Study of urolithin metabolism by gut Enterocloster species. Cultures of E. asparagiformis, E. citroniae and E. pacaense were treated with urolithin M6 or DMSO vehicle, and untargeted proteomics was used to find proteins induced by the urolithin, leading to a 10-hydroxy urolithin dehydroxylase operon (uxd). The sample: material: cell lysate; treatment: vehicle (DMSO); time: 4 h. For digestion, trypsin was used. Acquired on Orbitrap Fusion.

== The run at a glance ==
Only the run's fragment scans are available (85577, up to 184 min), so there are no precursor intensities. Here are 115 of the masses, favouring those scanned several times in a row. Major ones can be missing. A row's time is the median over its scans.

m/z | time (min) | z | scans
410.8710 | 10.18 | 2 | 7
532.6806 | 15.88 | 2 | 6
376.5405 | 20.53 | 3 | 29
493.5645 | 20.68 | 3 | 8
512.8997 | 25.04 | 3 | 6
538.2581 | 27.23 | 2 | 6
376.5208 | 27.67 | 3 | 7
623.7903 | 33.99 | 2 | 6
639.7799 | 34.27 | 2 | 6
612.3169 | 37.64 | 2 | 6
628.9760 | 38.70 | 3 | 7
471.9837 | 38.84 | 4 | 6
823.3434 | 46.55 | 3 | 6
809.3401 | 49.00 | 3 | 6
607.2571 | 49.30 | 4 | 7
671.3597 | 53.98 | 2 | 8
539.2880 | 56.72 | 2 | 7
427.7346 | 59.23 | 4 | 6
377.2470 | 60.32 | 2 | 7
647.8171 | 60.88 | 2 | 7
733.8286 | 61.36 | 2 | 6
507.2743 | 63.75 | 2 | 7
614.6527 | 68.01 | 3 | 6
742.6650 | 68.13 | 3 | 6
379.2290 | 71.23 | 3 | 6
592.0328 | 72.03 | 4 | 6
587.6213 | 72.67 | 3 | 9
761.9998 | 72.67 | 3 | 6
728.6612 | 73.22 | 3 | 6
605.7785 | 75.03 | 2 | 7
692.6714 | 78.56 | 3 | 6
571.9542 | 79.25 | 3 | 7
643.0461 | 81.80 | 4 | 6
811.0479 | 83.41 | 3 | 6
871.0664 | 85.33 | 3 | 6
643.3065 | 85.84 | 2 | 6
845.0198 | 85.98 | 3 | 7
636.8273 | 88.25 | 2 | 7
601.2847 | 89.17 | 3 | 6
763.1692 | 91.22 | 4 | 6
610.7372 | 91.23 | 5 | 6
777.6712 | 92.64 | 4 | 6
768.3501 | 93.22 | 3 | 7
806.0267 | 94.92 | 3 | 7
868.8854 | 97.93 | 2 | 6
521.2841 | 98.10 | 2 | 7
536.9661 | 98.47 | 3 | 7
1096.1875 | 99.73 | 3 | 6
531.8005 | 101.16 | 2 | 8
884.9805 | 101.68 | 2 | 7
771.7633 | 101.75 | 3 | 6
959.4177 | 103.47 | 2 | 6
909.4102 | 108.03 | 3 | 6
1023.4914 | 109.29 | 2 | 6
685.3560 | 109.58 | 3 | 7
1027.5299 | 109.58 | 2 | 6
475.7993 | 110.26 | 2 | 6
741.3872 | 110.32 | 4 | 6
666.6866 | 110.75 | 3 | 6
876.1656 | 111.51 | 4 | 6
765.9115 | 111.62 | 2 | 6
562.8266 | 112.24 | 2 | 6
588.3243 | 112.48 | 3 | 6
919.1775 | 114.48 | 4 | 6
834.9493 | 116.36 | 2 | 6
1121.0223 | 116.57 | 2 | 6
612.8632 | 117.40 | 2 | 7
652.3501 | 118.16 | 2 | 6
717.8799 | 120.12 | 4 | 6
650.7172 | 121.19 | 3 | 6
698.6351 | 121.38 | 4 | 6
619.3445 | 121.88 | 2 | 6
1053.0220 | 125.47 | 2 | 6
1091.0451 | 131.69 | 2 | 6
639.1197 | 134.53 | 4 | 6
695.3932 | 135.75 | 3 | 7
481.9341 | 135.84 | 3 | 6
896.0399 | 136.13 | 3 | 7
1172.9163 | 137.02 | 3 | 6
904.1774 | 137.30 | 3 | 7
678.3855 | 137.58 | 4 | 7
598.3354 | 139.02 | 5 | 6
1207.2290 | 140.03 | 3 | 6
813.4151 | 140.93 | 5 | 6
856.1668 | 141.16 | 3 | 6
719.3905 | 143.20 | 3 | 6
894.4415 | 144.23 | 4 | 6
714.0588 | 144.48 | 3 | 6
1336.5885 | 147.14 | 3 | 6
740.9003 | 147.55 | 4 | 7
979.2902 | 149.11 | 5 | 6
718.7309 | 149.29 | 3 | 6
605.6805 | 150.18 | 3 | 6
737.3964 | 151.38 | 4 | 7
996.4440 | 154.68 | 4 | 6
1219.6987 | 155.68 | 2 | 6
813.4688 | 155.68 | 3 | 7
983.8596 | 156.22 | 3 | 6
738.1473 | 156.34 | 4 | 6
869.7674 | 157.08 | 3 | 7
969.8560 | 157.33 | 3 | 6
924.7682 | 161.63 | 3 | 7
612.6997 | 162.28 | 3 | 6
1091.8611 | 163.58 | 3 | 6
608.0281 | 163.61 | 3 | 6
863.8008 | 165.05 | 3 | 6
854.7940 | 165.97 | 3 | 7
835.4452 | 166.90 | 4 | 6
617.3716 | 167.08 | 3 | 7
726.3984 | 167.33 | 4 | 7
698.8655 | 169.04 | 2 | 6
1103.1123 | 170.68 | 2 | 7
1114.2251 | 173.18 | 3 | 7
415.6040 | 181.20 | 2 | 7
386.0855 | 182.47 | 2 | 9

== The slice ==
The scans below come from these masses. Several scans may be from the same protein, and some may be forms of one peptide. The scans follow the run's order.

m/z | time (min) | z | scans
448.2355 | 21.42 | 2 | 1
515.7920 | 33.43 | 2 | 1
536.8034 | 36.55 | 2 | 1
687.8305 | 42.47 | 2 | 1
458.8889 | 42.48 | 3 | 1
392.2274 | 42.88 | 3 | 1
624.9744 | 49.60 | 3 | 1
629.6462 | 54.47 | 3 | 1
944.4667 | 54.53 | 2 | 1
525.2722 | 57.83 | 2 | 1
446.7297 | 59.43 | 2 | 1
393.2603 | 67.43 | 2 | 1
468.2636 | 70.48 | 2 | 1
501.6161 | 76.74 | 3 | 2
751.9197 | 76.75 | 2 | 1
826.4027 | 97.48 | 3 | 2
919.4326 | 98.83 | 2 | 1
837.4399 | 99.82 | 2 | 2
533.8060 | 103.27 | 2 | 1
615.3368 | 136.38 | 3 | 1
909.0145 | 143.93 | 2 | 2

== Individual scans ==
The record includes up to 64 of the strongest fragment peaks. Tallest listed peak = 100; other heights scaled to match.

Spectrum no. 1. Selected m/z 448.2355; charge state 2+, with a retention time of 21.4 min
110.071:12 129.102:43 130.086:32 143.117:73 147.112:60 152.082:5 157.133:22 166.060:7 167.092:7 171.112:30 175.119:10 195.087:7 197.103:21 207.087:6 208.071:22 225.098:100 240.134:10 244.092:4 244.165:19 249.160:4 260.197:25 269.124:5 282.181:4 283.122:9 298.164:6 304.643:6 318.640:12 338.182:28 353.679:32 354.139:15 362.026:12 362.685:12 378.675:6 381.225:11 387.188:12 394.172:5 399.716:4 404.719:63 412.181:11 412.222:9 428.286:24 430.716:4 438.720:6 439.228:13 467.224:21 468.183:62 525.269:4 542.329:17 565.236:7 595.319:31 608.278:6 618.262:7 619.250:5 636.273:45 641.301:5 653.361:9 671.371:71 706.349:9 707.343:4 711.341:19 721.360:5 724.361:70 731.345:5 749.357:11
What each peak is: {"147.11": "y1", "260.20": "y2", "428.29": "y4", "542.33": "y5", "671.37": "y6", "404.72": "y7^2+", "225.10": "b2", "354.14": "b3", "468.18": "b4", "565.24": "b5", "283.12": "b5^2+", "636.27": "b6", "318.64": "b6^2+", "749.36": "b7", "129.10": "y1-H2O", "130.09": "y1-NH3", "653.36": "y6-H2O", "207.09": "b2-H2O", "618.26": "b6-H2O", "619.25": "b6-NH3", "731.35": "b7-H2O", "197.10": "a2", "608.28": "a6", "721.36": "a7", "439.23": "p-H2O^2+", "244.09": "int(EN)", "282.18": "int(PAI)", "412.18": "int(ENPA)", "110.07": "immonium H"}
Proposed sequence: SHENPAIK (99%)

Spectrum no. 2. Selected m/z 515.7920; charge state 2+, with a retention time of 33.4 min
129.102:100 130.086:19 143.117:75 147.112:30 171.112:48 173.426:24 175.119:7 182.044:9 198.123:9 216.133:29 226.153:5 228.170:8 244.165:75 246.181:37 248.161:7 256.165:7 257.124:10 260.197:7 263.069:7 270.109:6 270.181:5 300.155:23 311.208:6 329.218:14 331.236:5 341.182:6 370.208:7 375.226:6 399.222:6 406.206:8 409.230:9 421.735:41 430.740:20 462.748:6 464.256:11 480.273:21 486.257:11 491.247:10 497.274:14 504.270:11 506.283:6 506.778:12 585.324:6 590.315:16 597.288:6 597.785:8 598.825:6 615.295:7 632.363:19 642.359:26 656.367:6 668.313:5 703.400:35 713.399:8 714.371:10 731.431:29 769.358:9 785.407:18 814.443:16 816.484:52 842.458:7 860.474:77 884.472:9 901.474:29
What each peak is: {"147.11": "y1", "246.18": "y2", "375.23": "y3", "504.27": "y4", "632.36": "y5", "731.43": "y6", "860.47": "y7", "430.74": "y7^2+", "480.27": "y8^2+", "171.11": "b2", "300.16": "b3", "399.22": "b4", "656.37": "b6", "785.41": "b7", "884.47": "b8", "129.10": "y1-H2O", "130.09": "y1-NH3", "228.17": "y2-H2O", "486.26": "y4-H2O", "842.46": "y7-H2O", "421.74": "y7-H2O^2+", "143.12": "a2", "506.78": "p-H2O^2+"}
Proposed sequence: AVEVKEEVK (99%)

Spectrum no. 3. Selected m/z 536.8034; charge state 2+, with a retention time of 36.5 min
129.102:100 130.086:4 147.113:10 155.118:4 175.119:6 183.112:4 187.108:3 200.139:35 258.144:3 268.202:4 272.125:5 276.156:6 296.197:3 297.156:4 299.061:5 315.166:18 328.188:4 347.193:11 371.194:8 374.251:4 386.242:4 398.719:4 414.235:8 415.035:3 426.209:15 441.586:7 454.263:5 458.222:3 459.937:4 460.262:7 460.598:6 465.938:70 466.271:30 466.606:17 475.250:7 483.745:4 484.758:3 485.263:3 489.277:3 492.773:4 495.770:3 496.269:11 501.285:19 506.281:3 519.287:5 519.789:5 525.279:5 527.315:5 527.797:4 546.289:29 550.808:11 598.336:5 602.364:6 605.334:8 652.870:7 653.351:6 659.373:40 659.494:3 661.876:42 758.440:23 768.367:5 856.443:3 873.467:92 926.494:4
What each peak is: {"147.11": "y1", "276.16": "y2", "347.19": "y3", "475.25": "y4", "546.29": "y5", "659.37": "y6", "758.44": "y7", "873.47": "y8", "501.29": "y9^2+", "200.14": "b2", "315.17": "b3", "414.24": "b4", "527.32": "b5", "926.49": "b9", "129.10": "y1-H2O", "130.09": "y1-NH3", "258.14": "y2-H2O", "458.22": "y4-NH3", "856.44": "y8-NH3", "492.77": "y9-NH3^2+", "183.11": "b2-NH3", "297.16": "b3-H2O", "386.24": "a4", "527.80": "p-H2O^2+", "328.19": "int(DVL)"}
Proposed sequence: AKDVLAQAEK (99%)

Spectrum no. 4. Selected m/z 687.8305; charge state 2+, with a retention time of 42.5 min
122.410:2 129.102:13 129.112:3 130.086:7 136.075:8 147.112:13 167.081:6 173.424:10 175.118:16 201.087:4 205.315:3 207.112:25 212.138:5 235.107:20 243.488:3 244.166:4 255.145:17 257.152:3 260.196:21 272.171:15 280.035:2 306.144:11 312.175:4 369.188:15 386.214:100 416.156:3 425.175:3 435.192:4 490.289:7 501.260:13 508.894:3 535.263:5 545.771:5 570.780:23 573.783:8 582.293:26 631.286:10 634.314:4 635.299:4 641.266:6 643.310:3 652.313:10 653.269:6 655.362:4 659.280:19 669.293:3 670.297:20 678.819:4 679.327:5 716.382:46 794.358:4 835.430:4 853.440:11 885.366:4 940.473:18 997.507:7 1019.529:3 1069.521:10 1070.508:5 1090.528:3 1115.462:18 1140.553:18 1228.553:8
What each peak is: {"147.11": "y1", "260.20": "y2", "490.29": "y4", "716.38": "y6", "853.44": "y7", "940.47": "y8", "1069.52": "y9", "535.26": "y9^2+", "1140.55": "y10", "570.78": "y10^2+", "652.31": "y11^2+", "235.11": "b2", "306.14": "b3", "435.19": "b4", "659.28": "b6", "885.37": "b8", "1115.46": "b10", "1228.55": "b11", "129.10": "y1-H2O", "130.09": "y1-NH3", "835.43": "y7-H2O", "643.31": "y11-H2O^2+", "641.27": "b6-H2O", "207.11": "a2", "631.29": "a6", "678.82": "p-H2O^2+", "679.33": "p-NH3^2+", "201.09": "int(AE)", "425.18": "int(AESH)", "136.08": "immonium Y"}
Proposed sequence: AYAESHPETEIK (99%)

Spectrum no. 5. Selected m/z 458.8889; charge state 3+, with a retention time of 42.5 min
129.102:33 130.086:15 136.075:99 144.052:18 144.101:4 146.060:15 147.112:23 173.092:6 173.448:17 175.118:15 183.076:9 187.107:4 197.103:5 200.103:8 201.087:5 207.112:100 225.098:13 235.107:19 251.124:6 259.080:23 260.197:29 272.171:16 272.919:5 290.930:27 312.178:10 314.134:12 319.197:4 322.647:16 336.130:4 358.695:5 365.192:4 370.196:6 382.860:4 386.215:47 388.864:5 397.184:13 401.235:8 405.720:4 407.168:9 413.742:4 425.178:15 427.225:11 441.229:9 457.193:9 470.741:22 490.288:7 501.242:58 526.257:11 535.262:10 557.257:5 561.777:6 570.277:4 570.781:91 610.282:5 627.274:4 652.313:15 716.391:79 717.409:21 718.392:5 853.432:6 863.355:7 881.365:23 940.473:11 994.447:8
The same neutral mass as scan 4, in a different charge state and at about the same time. Shared peaks include that scan's b2, y1, y2, y4, y8, y9^2+, y10^2+ and y11^2+.
What each peak is: {"147.11": "y1", "260.20": "y2", "490.29": "y4", "358.70": "y6^2+", "427.23": "y7^2+", "940.47": "y8", "470.74": "y8^2+", "535.26": "y9^2+", "570.78": "y10^2+", "652.31": "y11^2+", "235.11": "b2", "129.10": "y1-H2O", "130.09": "y1-NH3", "526.26": "y9-H2O^2+", "561.78": "y10-H2O^2+", "207.11": "a2", "173.09": "int(AE-CO)", "183.08": "int(AE-H2O)", "197.10": "int(SH-CO)", "201.09": "int(AE)", "225.10": "int(SH)", "425.18": "int(AESH)", "457.19": "int(PETE)", "570.28": "int(PETEI)", "136.08": "immonium Y"}
Proposed sequence: AYAESHPETEIK (99%)

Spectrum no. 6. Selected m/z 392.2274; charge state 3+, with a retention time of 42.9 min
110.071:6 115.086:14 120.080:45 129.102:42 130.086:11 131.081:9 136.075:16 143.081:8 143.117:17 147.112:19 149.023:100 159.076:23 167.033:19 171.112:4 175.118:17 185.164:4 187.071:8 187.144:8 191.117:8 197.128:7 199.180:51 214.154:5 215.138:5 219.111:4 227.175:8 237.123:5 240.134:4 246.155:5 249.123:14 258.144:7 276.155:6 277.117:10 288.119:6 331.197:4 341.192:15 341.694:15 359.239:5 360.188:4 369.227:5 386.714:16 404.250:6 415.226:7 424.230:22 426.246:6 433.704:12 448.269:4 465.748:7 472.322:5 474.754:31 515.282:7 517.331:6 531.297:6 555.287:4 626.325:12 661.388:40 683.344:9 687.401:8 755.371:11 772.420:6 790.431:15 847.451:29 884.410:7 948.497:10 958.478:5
What each peak is: {"147.11": "y1", "276.16": "y2", "404.25": "y3", "517.33": "y4", "661.39": "y6", "331.20": "y6^2+", "790.43": "y7", "847.45": "y8", "424.23": "y8^2+", "948.50": "y9", "474.75": "y9^2+", "531.30": "y10^2+", "227.18": "b2", "129.10": "y1-H2O", "130.09": "y1-NH3", "258.14": "y2-H2O", "772.42": "y7-H2O", "386.71": "y7-H2O^2+", "415.23": "y8-H2O^2+", "465.75": "y9-H2O^2+", "199.18": "a2", "288.12": "int(TGE)"}
Proposed sequence: IITGEGSLKEK (99%)
Likely co-fragmented peptide: AAFEEAEHAAK (3+, m/z 391.86): b2 143.08, y4 426.25, y5 555.29, y6 626.33, y7 755.37, y8 884.41

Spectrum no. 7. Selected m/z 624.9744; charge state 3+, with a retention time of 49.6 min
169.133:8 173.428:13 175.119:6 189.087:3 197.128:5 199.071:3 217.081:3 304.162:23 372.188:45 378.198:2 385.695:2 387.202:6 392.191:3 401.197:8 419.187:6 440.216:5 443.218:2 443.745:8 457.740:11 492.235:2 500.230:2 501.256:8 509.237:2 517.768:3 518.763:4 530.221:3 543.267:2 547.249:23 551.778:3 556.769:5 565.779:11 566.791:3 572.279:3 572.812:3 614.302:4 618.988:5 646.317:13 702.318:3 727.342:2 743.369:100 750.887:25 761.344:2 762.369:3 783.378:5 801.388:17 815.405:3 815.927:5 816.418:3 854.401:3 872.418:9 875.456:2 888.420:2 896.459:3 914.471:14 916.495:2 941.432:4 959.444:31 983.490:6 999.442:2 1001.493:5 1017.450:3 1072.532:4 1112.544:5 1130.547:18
What each peak is: {"175.12": "y1", "304.16": "y2", "419.19": "y3", "547.25": "y4", "646.32": "y5", "743.37": "y6", "372.19": "y6^2+", "872.42": "y7", "959.44": "y8", "1072.53": "y9", "702.32": "b6", "801.39": "b7", "401.20": "b7^2+", "914.47": "b8", "457.74": "b8^2+", "1001.49": "b9", "501.26": "b9^2+", "1130.55": "b10", "565.78": "b10^2+", "614.30": "b11^2+", "530.22": "y4-NH3", "854.40": "y7-H2O", "941.43": "y8-H2O", "783.38": "b7-H2O", "392.19": "b7-H2O^2+", "896.46": "b8-H2O", "983.49": "b9-H2O", "1112.54": "b10-H2O", "556.77": "b10-H2O^2+", "169.13": "int(PV-CO)", "189.09": "int(SE-CO)", "197.13": "int(PV)", "199.07": "int(SE-H2O)", "217.08": "int(SE)", "440.22": "int(PVQD)"}
Proposed sequence: YKDHGTVISEPVQDER (99%)

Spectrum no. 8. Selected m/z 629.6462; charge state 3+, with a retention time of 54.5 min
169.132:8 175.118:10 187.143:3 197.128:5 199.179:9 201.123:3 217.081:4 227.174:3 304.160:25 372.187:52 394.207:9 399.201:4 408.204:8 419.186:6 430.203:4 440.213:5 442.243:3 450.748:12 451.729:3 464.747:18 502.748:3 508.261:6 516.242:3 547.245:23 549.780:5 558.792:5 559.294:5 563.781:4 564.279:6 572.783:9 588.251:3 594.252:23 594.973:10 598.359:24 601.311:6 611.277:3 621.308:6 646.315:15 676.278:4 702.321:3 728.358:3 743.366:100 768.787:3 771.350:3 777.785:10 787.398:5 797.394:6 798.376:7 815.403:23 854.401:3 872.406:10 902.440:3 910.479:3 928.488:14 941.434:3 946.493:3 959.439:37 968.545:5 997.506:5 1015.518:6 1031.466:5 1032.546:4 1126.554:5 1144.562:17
What each peak is: {"175.12": "y1", "304.16": "y2", "419.19": "y3", "547.25": "y4", "646.32": "y5", "743.37": "y6", "372.19": "y6^2+", "872.41": "y7", "959.44": "y8", "798.38": "y14^2+", "702.32": "b6", "815.40": "b7", "408.20": "b7^2+", "928.49": "b8", "464.75": "b8^2+", "1015.52": "b9", "508.26": "b9^2+", "1144.56": "b10", "572.78": "b10^2+", "621.31": "b11^2+", "854.40": "y7-H2O", "941.43": "y8-H2O", "797.39": "b7-H2O", "399.20": "b7-H2O^2+", "910.48": "b8-H2O", "997.51": "b9-H2O", "1126.55": "b10-H2O", "563.78": "b10-H2O^2+", "169.13": "int(PV-CO)", "197.13": "int(PV)", "199.18": "int(II-CO)", "201.12": "int(IS)", "217.08": "int(SE)", "227.17": "int(II)", "440.21": "int(PVQD)"}
Proposed sequence: YKDHGTIISEPVQDER (99%)

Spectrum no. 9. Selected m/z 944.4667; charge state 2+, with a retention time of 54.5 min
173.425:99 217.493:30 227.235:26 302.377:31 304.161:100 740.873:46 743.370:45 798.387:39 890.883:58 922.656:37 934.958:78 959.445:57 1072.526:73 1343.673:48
What each peak is: {"304.16": "y2", "743.37": "y6", "959.45": "y8", "1072.53": "y9", "1343.67": "y12", "740.87": "y13^2+", "798.39": "y14^2+", "934.96": "p-H2O^2+"}
Proposed sequence: YKDHGTIISEPVQDER at M+1 (90%)

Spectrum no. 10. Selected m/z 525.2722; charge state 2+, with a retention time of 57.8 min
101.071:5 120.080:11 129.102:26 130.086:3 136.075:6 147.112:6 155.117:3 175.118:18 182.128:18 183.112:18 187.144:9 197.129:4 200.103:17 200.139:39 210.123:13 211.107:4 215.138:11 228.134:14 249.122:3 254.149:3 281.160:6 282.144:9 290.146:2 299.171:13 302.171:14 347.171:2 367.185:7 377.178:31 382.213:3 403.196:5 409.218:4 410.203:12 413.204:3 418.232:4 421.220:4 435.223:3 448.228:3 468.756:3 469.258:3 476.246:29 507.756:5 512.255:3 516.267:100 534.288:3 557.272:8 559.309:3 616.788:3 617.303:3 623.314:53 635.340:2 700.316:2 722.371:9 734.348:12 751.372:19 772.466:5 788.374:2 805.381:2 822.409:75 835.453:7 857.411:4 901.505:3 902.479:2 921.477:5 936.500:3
What each peak is: {"175.12": "y1", "290.15": "y2", "377.18": "y3", "476.25": "y4", "623.31": "y5", "751.37": "y6", "822.41": "y7", "921.48": "y8", "228.13": "b2", "299.17": "b3", "734.35": "y6-NH3", "367.19": "y6-H2O^2+", "805.38": "y7-NH3", "403.20": "y7-NH3^2+", "210.12": "b2-H2O", "211.11": "b2-NH3", "281.16": "b3-H2O", "282.14": "b3-NH3", "409.22": "b4-H2O", "410.20": "b4-NH3", "557.27": "b5-NH3", "857.41": "b8-H2O", "101.07": "a1", "200.14": "a2", "516.27": "p-H2O^2+", "200.10": "int(AQ)", "347.17": "int(AQF)", "120.08": "immonium F"}
Proposed sequence: QVAQFVSDR (99%)

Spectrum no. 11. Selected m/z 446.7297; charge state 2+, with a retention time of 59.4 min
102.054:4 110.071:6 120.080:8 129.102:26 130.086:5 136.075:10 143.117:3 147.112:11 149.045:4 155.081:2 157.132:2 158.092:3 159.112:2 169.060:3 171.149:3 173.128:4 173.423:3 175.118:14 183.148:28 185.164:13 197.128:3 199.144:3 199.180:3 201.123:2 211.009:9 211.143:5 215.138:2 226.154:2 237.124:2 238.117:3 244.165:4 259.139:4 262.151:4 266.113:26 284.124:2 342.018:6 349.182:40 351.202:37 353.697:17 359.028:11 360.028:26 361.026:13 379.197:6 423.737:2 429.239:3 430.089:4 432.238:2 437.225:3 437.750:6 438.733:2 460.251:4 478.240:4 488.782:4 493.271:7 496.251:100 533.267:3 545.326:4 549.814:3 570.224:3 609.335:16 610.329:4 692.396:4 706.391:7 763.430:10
What each peak is: {"175.12": "y1", "262.15": "y2", "349.18": "y3", "496.25": "y4", "609.34": "y5", "706.39": "y6", "353.70": "y6^2+", "284.12": "b3", "158.09": "y1-NH3", "478.24": "y4-H2O", "169.06": "b2-H2O", "266.11": "b3-H2O", "379.20": "b4-H2O", "102.05": "a1", "155.08": "int(GP)", "183.15": "int(PI-CO)", "211.14": "int(PI)", "120.08": "immonium F"}
Proposed sequence: EGPIFSSR (99%)

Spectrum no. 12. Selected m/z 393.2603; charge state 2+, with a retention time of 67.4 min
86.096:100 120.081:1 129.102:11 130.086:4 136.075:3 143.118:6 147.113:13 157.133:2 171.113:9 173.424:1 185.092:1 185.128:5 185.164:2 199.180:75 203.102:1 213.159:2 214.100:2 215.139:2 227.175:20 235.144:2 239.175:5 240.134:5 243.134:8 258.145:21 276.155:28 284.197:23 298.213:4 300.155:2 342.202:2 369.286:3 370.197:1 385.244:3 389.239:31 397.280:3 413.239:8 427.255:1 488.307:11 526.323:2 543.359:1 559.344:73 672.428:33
What each peak is: {"147.11": "y1", "276.16": "y2", "389.24": "y3", "488.31": "y4", "559.34": "y5", "672.43": "y6", "227.18": "b2", "298.21": "b3", "397.28": "b4", "129.10": "y1-H2O", "130.09": "y1-NH3", "258.15": "y2-H2O", "199.18": "a2", "369.29": "a4", "143.12": "int(AV-CO)", "157.13": "int(LA-CO)", "171.11": "int(AV)", "185.13": "int(LA)", "185.16": "int(VI-CO)", "213.16": "int(VI)", "215.14": "int(IE-CO)", "243.13": "int(IE)", "284.20": "int(LAV)", "342.20": "int(VIE)", "413.24": "int(AVIE)", "86.10": "immonium L/I"}
Proposed sequence: ILAVIEK (99%)

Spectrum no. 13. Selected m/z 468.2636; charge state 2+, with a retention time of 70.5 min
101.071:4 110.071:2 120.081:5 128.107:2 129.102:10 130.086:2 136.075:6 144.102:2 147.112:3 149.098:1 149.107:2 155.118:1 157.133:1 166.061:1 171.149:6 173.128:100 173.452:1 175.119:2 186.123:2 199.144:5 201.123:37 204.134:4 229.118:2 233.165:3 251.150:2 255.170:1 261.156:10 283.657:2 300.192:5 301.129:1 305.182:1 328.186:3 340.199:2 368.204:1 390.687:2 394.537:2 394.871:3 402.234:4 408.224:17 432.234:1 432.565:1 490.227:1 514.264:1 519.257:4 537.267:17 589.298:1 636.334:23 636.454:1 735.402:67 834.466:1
What each peak is: {"147.11": "y1", "204.13": "y2", "261.16": "y3", "408.22": "y4", "537.27": "y5", "636.33": "y6", "735.40": "y7", "368.20": "y7^2+", "834.47": "y8", "201.12": "b2", "300.19": "b3", "129.10": "y1-H2O", "130.09": "y1-NH3", "186.12": "y2-H2O", "519.26": "y5-H2O", "173.13": "a2", "171.15": "int(VV-CO)", "199.14": "int(VV)", "229.12": "int(VE)", "328.19": "int(VVE)", "120.08": "immonium F"}
Proposed sequence: TVVVEFGGK (99%)

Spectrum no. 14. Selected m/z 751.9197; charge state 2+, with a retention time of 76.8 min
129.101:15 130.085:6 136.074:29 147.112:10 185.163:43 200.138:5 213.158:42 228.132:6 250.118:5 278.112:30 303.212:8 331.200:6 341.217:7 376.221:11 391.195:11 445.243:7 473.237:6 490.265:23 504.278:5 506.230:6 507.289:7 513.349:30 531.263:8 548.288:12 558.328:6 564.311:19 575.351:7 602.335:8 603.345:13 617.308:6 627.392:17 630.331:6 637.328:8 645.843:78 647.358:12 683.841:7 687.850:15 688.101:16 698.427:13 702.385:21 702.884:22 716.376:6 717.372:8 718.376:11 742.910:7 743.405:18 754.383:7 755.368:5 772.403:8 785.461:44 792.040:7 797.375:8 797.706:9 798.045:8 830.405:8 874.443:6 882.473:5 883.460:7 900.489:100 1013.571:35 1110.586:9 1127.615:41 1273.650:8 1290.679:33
What each peak is: {"147.11": "y1", "303.21": "y2", "513.35": "y4", "627.39": "y5", "698.43": "y6", "785.46": "y7", "900.49": "y8", "1013.57": "y9", "507.29": "y9^2+", "1127.62": "y10", "564.31": "y10^2+", "1290.68": "y11", "645.84": "y11^2+", "702.39": "y12^2+", "213.16": "b2", "376.22": "b3", "490.27": "b4", "603.35": "b5", "718.38": "b6", "129.10": "y1-H2O", "130.09": "y1-NH3", "882.47": "y8-H2O", "883.46": "y8-NH3", "1110.59": "y10-NH3", "1273.65": "y11-NH3", "637.33": "y11-NH3^2+", "473.24": "b4-NH3", "185.16": "a2", "575.35": "a5", "742.91": "p-H2O^2+", "743.41": "p-NH3^2+", "200.14": "int(NI-CO)", "228.13": "int(NI)", "250.12": "int(YN-CO)", "278.11": "int(YN)", "391.20": "int(LYN)", "504.28": "int(LYNI)", "136.07": "immonium Y", "702.88": "y12^2+ M+1"}
Proposed sequence: VLYNIDSANPIRK (99%)

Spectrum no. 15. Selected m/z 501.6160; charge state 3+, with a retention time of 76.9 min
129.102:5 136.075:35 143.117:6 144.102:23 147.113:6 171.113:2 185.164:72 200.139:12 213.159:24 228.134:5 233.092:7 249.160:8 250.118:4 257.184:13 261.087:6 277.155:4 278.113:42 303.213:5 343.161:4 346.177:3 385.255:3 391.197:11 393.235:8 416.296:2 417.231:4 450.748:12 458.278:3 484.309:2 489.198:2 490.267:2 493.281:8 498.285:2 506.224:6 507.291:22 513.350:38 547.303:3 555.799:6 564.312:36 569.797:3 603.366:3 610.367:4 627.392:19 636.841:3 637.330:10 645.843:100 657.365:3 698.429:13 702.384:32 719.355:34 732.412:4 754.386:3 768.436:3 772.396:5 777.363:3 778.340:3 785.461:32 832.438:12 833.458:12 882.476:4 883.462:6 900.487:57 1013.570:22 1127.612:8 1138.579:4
The same neutral mass as scan 14, at another charge and at about the same time. Recurring here: that scan's y7, y8, y9, y9^2+, y10, y10^2+, y11^2+ and y12^2+.
What each peak is: {"147.11": "y1", "303.21": "y2", "416.30": "y3", "513.35": "y4", "627.39": "y5", "698.43": "y6", "785.46": "y7", "393.24": "y7^2+", "900.49": "y8", "450.75": "y8^2+", "1013.57": "y9", "507.29": "y9^2+", "1127.61": "y10", "564.31": "y10^2+", "645.84": "y11^2+", "702.38": "y12^2+", "213.16": "b2", "490.27": "b4", "129.10": "y1-H2O", "200.14": "y3-NH3^2+", "610.37": "y5-NH3", "768.44": "y7-NH3", "882.48": "y8-H2O", "883.46": "y8-NH3", "498.29": "y9-H2O^2+", "555.80": "y10-NH3^2+", "636.84": "y11-H2O^2+", "637.33": "y11-NH3^2+", "185.16": "a2", "228.13": "int(NI)", "249.16": "int(LY-CO)", "250.12": "int(YN-CO)", "277.16": "int(LY)", "278.11": "int(YN)", "343.16": "int(NID)", "391.20": "int(LYN)", "506.22": "int(YNID)", "136.08": "immonium Y"}
Proposed sequence: VLYNIDSANPIRK (99%)

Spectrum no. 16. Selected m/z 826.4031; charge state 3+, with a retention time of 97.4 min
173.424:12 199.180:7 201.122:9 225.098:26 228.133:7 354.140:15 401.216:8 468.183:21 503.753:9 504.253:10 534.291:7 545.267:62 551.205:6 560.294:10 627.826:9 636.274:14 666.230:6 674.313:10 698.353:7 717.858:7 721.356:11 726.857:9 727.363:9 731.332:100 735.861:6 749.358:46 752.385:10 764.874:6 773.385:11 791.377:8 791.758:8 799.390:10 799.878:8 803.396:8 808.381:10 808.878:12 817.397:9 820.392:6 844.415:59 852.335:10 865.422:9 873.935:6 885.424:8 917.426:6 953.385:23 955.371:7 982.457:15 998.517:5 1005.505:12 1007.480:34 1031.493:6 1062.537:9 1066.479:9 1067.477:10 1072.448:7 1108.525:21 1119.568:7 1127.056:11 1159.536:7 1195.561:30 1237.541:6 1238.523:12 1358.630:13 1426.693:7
Against scan 1, the neutral mass is about 1581.73 Da heavier. Recurring here: scan 1's b2, b3, b4, b6 and b7.
What each peak is: {"545.27": "y5", "674.31": "y6", "731.33": "y7", "844.42": "y8", "1007.48": "y9", "1108.53": "y10", "1195.56": "y11", "1358.63": "y12", "1005.51": "y18^2+", "1062.54": "y19^2+", "1127.06": "y20^2+", "225.10": "b2", "354.14": "b3", "468.18": "b4", "636.27": "b6", "749.36": "b7", "503.75": "b9^2+", "1119.57": "b10", "560.29": "b10^2+", "735.86": "b13^2+", "817.40": "b14^2+", "873.94": "b15^2+", "726.86": "b13-H2O^2+", "808.38": "b14-H2O^2+", "808.88": "b14-NH3^2+", "865.42": "b15-NH3^2+", "820.39": "p-H2O^3+", "534.29": "int(KELY)", "504.25": "b9^2+ M+1", "727.36": "b13-H2O^2+ M+1"}
Proposed sequence: SHENPAIKELYSTYLGEPGSER (99%)

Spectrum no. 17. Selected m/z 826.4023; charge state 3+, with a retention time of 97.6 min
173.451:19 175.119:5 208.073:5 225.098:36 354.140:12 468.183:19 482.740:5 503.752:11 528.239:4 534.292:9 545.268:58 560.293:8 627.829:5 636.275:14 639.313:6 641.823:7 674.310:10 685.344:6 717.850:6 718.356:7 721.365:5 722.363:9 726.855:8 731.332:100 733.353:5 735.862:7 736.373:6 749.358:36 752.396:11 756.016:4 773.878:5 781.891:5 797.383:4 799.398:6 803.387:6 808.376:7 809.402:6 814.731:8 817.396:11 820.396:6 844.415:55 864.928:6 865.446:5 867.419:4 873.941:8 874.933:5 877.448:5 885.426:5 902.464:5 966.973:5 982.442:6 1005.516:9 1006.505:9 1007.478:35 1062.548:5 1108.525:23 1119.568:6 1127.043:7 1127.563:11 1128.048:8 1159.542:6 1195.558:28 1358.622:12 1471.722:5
Same precursor as scan 16 and at about the same time. Shared peaks include that scan's y8, y9, y10, y11, y12, y18^2+, y19^2+ and y20^2+.
What each peak is: {"175.12": "y1", "545.27": "y5", "674.31": "y6", "731.33": "y7", "844.42": "y8", "1007.48": "y9", "1108.53": "y10", "1195.56": "y11", "1358.62": "y12", "1471.72": "y13", "864.93": "y15^2+", "1005.52": "y18^2+", "1062.55": "y19^2+", "1127.04": "y20^2+", "225.10": "b2", "354.14": "b3", "468.18": "b4", "636.28": "b6", "749.36": "b7", "877.45": "b8", "1006.51": "b9", "503.75": "b9^2+", "1119.57": "b10", "560.29": "b10^2+", "641.82": "b11^2+", "685.34": "b12^2+", "735.86": "b13^2+", "817.40": "b14^2+", "873.94": "b15^2+", "966.97": "b17^2+", "528.24": "y5-NH3", "726.86": "b13-H2O^2+", "721.37": "a7", "820.40": "p-H2O^3+", "534.29": "int(KELY)"}
Proposed sequence: SHENPAIKELYSTYLGEPGSER (99%)

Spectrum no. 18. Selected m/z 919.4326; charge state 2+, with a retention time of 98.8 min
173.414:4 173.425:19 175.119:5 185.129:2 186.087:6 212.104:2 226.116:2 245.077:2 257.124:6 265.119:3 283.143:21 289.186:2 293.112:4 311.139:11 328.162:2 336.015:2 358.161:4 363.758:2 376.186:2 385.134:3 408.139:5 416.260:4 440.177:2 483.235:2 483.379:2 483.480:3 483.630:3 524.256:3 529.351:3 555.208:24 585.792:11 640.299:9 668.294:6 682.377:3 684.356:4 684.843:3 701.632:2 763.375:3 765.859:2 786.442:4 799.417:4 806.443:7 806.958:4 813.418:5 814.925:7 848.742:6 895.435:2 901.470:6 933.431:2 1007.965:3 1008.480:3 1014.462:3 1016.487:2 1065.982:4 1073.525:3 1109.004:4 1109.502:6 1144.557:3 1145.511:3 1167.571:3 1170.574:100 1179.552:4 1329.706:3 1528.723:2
What each peak is: {"175.12": "y1", "416.26": "y3", "529.35": "y4", "786.44": "y6", "901.47": "y7", "1016.49": "y8", "1073.53": "y9", "1170.57": "y10", "585.79": "y10^2+", "311.14": "b2", "440.18": "b3", "555.21": "b4", "668.29": "b5", "283.14": "a2", "640.30": "a5", "245.08": "int(ED)", "265.12": "int(YE-CO)", "293.11": "int(YE)", "358.16": "int(EDI)", "385.13": "int(PGDD)", "408.14": "int(YED)"}
Proposed sequence: FYEDIPGDDQEIIQR (99%)

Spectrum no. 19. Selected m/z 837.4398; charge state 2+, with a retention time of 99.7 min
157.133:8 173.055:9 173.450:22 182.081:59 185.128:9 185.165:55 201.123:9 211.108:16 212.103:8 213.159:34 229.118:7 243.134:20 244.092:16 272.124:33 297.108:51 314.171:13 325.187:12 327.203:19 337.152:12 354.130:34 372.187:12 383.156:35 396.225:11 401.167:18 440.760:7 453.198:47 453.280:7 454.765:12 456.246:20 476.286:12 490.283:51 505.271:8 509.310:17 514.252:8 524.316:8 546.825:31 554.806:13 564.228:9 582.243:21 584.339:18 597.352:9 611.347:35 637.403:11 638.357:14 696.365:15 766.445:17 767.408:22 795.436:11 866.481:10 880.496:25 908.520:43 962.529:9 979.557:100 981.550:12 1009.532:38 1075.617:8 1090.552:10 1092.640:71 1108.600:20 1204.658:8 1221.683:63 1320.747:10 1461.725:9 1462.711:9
What each peak is: {"182.08": "y1", "297.11": "y2", "354.13": "y3", "453.20": "y4", "582.24": "y5", "1461.73": "y13", "213.16": "b2", "327.20": "b3", "456.25": "b4", "584.34": "b5", "795.44": "b7", "908.52": "b8", "454.77": "b8^2+", "979.56": "b9", "490.28": "b9^2+", "1092.64": "b10", "546.83": "b10^2+", "1221.68": "b11", "611.35": "b11^2+", "1320.75": "b12", "564.23": "y5-H2O", "962.53": "b9-NH3", "1075.62": "b10-NH3", "1204.66": "b11-NH3", "185.17": "a2", "157.13": "int(IA-CO)", "173.06": "int(GD)", "185.13": "int(IA)", "201.12": "int(EV-CO)", "211.11": "int(EV-H2O)", "212.10": "int(PN)", "229.12": "int(EV)", "243.13": "int(IE)", "244.09": "int(NE)", "272.12": "int(VGD)", "314.17": "int(AIE)", "325.19": "int(PNI)", "372.19": "int(NEK)", "396.23": "int(PNIA)", "401.17": "int(EVGD)", "453.28": "int(KPNI)", "509.31": "int(PNIAI)"}
Proposed sequence: IVNEKPNIAIEVGDY (99%)

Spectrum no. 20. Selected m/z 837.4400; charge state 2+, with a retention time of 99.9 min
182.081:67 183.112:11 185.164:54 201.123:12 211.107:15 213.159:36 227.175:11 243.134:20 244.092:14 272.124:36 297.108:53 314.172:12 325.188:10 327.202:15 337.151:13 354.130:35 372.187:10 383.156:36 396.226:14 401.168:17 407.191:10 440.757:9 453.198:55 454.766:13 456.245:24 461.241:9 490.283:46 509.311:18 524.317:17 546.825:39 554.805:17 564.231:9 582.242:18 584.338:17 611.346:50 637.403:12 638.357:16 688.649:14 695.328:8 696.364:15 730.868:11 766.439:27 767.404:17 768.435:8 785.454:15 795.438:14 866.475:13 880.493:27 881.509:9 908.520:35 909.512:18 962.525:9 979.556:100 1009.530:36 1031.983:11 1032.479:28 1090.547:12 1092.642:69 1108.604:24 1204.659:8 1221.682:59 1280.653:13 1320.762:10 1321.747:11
The same precursor as scan 19 and at about the same time. The peaks in common include that scan's b11, b11^2+, b12, y1, y2, y3, y4 and y5.
What each peak is: {"182.08": "y1", "297.11": "y2", "354.13": "y3", "453.20": "y4", "582.24": "y5", "695.33": "y6", "1090.55": "y10", "213.16": "b2", "327.20": "b3", "456.25": "b4", "584.34": "b5", "795.44": "b7", "908.52": "b8", "454.77": "b8^2+", "979.56": "b9", "490.28": "b9^2+", "1092.64": "b10", "546.83": "b10^2+", "1221.68": "b11", "611.35": "b11^2+", "1320.76": "b12", "564.23": "y5-H2O", "962.53": "b9-NH3", "1204.66": "b11-NH3", "185.16": "a2", "243.13": "int(IE)", "244.09": "int(NE)", "272.12": "int(VGD)", "314.17": "int(AIE)", "325.19": "int(PNI)", "372.19": "int(NEK)", "396.23": "int(PNIA)", "401.17": "int(EVGD)", "509.31": "int(PNIAI)"}
Proposed sequence: IVNEKPNIAIEVGDY (99%)

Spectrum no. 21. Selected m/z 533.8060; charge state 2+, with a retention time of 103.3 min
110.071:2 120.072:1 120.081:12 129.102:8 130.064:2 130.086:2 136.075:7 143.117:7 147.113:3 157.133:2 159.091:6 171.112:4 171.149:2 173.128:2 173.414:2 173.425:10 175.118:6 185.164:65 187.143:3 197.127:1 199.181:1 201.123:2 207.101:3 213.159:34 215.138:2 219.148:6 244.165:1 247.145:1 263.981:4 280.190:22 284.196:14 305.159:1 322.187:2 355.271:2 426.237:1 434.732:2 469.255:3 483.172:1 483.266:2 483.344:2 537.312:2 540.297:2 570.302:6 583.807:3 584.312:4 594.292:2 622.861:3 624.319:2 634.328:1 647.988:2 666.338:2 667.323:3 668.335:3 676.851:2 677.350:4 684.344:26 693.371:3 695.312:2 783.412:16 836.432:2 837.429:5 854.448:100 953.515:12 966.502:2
What each peak is: {"175.12": "y1", "322.19": "y2", "469.26": "y3", "570.30": "y4", "684.34": "y5", "783.41": "y6", "854.45": "y7", "953.52": "y8", "213.16": "b2", "284.20": "b3", "305.16": "y2-NH3", "666.34": "y5-H2O", "667.32": "y5-NH3", "836.43": "y7-H2O", "837.43": "y7-NH3", "185.16": "a2", "143.12": "int(VA-CO)", "171.11": "int(VA)", "120.08": "immonium F"}
Proposed sequence: IVAVNTFFR (99%)

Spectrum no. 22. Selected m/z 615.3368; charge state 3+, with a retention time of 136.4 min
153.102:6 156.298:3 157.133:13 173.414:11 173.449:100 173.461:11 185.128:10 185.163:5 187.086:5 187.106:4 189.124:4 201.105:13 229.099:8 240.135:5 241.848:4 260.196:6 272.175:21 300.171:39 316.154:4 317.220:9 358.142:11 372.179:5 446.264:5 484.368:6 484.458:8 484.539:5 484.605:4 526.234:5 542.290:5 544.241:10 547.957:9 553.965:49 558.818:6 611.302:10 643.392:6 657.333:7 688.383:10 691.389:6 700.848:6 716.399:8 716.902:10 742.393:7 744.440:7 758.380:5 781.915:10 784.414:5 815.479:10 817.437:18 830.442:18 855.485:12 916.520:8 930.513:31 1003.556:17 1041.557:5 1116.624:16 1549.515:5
What each peak is: {"260.20": "y2", "643.39": "y5", "744.44": "y6", "815.48": "y7", "916.52": "y8", "1003.56": "y9", "558.82": "y10^2+", "716.40": "y13^2+", "781.92": "y14^2+", "830.44": "y15^2+", "553.97": "y15^3+", "185.13": "b2", "157.13": "a2", "358.14": "int(PME)", "544.24": "int(PMESV)", "716.90": "y13^2+ M+1"}
Proposed sequence: LAPMESVLSTATHFVLK (99%)

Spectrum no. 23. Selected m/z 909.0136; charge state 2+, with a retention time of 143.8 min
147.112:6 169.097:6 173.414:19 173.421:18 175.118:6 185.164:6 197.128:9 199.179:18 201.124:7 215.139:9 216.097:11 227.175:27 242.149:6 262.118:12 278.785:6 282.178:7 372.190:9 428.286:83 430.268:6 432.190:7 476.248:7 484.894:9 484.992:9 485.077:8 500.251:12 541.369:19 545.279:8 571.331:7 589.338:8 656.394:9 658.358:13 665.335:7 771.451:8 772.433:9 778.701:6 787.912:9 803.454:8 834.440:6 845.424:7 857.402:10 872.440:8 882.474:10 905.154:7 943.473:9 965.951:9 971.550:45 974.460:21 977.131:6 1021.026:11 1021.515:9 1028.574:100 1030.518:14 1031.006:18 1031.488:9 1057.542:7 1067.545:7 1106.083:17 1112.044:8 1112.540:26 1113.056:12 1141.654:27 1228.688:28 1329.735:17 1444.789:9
What each peak is: {"147.11": "y1", "428.29": "y4", "541.37": "y5", "656.39": "y6", "971.55": "y9", "1028.57": "y10", "1141.65": "y11", "571.33": "y11^2+", "1228.69": "y12", "1329.74": "y13", "227.18": "b2", "589.34": "b5", "658.36": "b6-H2O", "199.18": "a2", "169.10": "int(PA)", "201.12": "int(SI)", "216.10": "int(NT)", "262.12": "int(FN)", "282.18": "int(IPA)", "476.25": "int(LFNT)"}
Proposed sequence: ILFNTSIGPAFDIPALK (99%)

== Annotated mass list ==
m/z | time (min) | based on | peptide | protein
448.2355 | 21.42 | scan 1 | SHENPAIK | NADP-reducing hydrogenase subunit HndD (A0ABV2G0L8)
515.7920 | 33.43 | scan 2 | AVEVKEEVK | Uncharacterized protein (C0DAD9)
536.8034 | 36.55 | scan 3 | AKDVLAQAEK | Uncharacterized protein (C0DAD9)
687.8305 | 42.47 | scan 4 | AYAESHPETEIK | Uncharacterized protein (C0DAD9)
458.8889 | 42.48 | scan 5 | AYAESHPETEIK | Uncharacterized protein (C0DAD9)
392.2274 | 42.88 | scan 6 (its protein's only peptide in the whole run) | IITGEGSLKEK | Stp1/IreP family PP2C-type Ser/Thr phosphatase (A0ABV1DCM5) (rests on one peptide)
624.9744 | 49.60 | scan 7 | YKDHGTVISEPVQDER | DNA-binding Lrp family transcriptional regulator (A0A3E2VBX4)
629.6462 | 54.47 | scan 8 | YKDHGTIISEPVQDER | a variant or close relative of DNA-binding Lrp family transcriptional regulator (A0A3E2VBX4)
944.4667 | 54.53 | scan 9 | YKDHGTIISEPVQDER at M+1 | a variant or close relative of DNA-binding Lrp family transcriptional regulator (A0A3E2VBX4)
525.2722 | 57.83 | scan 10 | QVAQFVSDR | DNA-binding Lrp family transcriptional regulator (A0A3E2VBX4)
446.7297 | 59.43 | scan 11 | EGPIFSSR | Core-binding (CB) domain-containing protein (C0CZV0)
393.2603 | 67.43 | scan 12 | ILAVIEK | DNA-binding Lrp family transcriptional regulator (A0A3E2VBX4)
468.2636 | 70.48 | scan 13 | TVVVEFGGK | Uncharacterized protein (C0DAD9)
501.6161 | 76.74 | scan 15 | VLYNIDSANPIRK | NADP-reducing hydrogenase subunit HndD (A0ABV2G0L8)
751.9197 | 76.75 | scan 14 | VLYNIDSANPIRK | NADP-reducing hydrogenase subunit HndD (A0ABV2G0L8)
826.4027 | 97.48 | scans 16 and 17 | SHENPAIKELYSTYLGEPGSER | NADP-reducing hydrogenase subunit HndD (A0ABV2G0L8)
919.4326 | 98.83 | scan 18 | FYEDIPGDDQEIIQR | D-isomer specific 2-hydroxyacid dehydrogenase family protein (A0ABV1D270)
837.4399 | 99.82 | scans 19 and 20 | IVNEKPNIAIEVGDY | NADP-reducing hydrogenase subunit HndD (A0ABV2G0L8)
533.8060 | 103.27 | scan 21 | IVAVNTFFR | Core-binding (CB) domain-containing protein (C0CZV0)
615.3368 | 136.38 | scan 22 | LAPMESVLSTATHFVLK | DNA-binding Lrp family transcriptional regulator (A0A3E2VBX4)
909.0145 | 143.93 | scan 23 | ILFNTSIGPAFDIPALK | D-isomer specific 2-hydroxyacid dehydrogenase family protein (A0ABV1D270)

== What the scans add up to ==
- Scans 1, 14, 15, 16, 17, 19 and 20: 4 peptides of NADP-reducing hydrogenase subunit HndD (ABID13_003480, A0ABV2G0L8, Enterocloster citroniae). These scans cover residues 530-564 and 582-596 of its 596 residues.
- Scans 2, 3, 4, 5 and 13: 4 peptides of Uncharacterized protein (CLOSTASPAR_06242, C0DAD9, [Clostridium] asparagiforme). These scans cover residues 7-15, 66-74 and 78-99 of its 128 residues.
- Scans 7, 8, 9, 10, 12 and 22: 5 peptides of DNA-binding Lrp family transcriptional regulator (ABID13_002400, A0A3E2VBX4, Enterocloster citroniae) or of its close relatives.
- Scans 11 and 21: 2 peptides of Core-binding (CB) domain-containing protein (CLOSTASPAR_02529, C0CZV0, [Clostridium] asparagiforme). These scans cover residues 71-79 and 186-193 of its 255 residues.
- Scans 18 and 23: 2 peptides of D-isomer specific 2-hydroxyacid dehydrogenase family protein (WMQ36_02610, A0ABV1D270, Enterocloster hominis). These scans cover residues 30-44 and 220-236 of its 298 residues.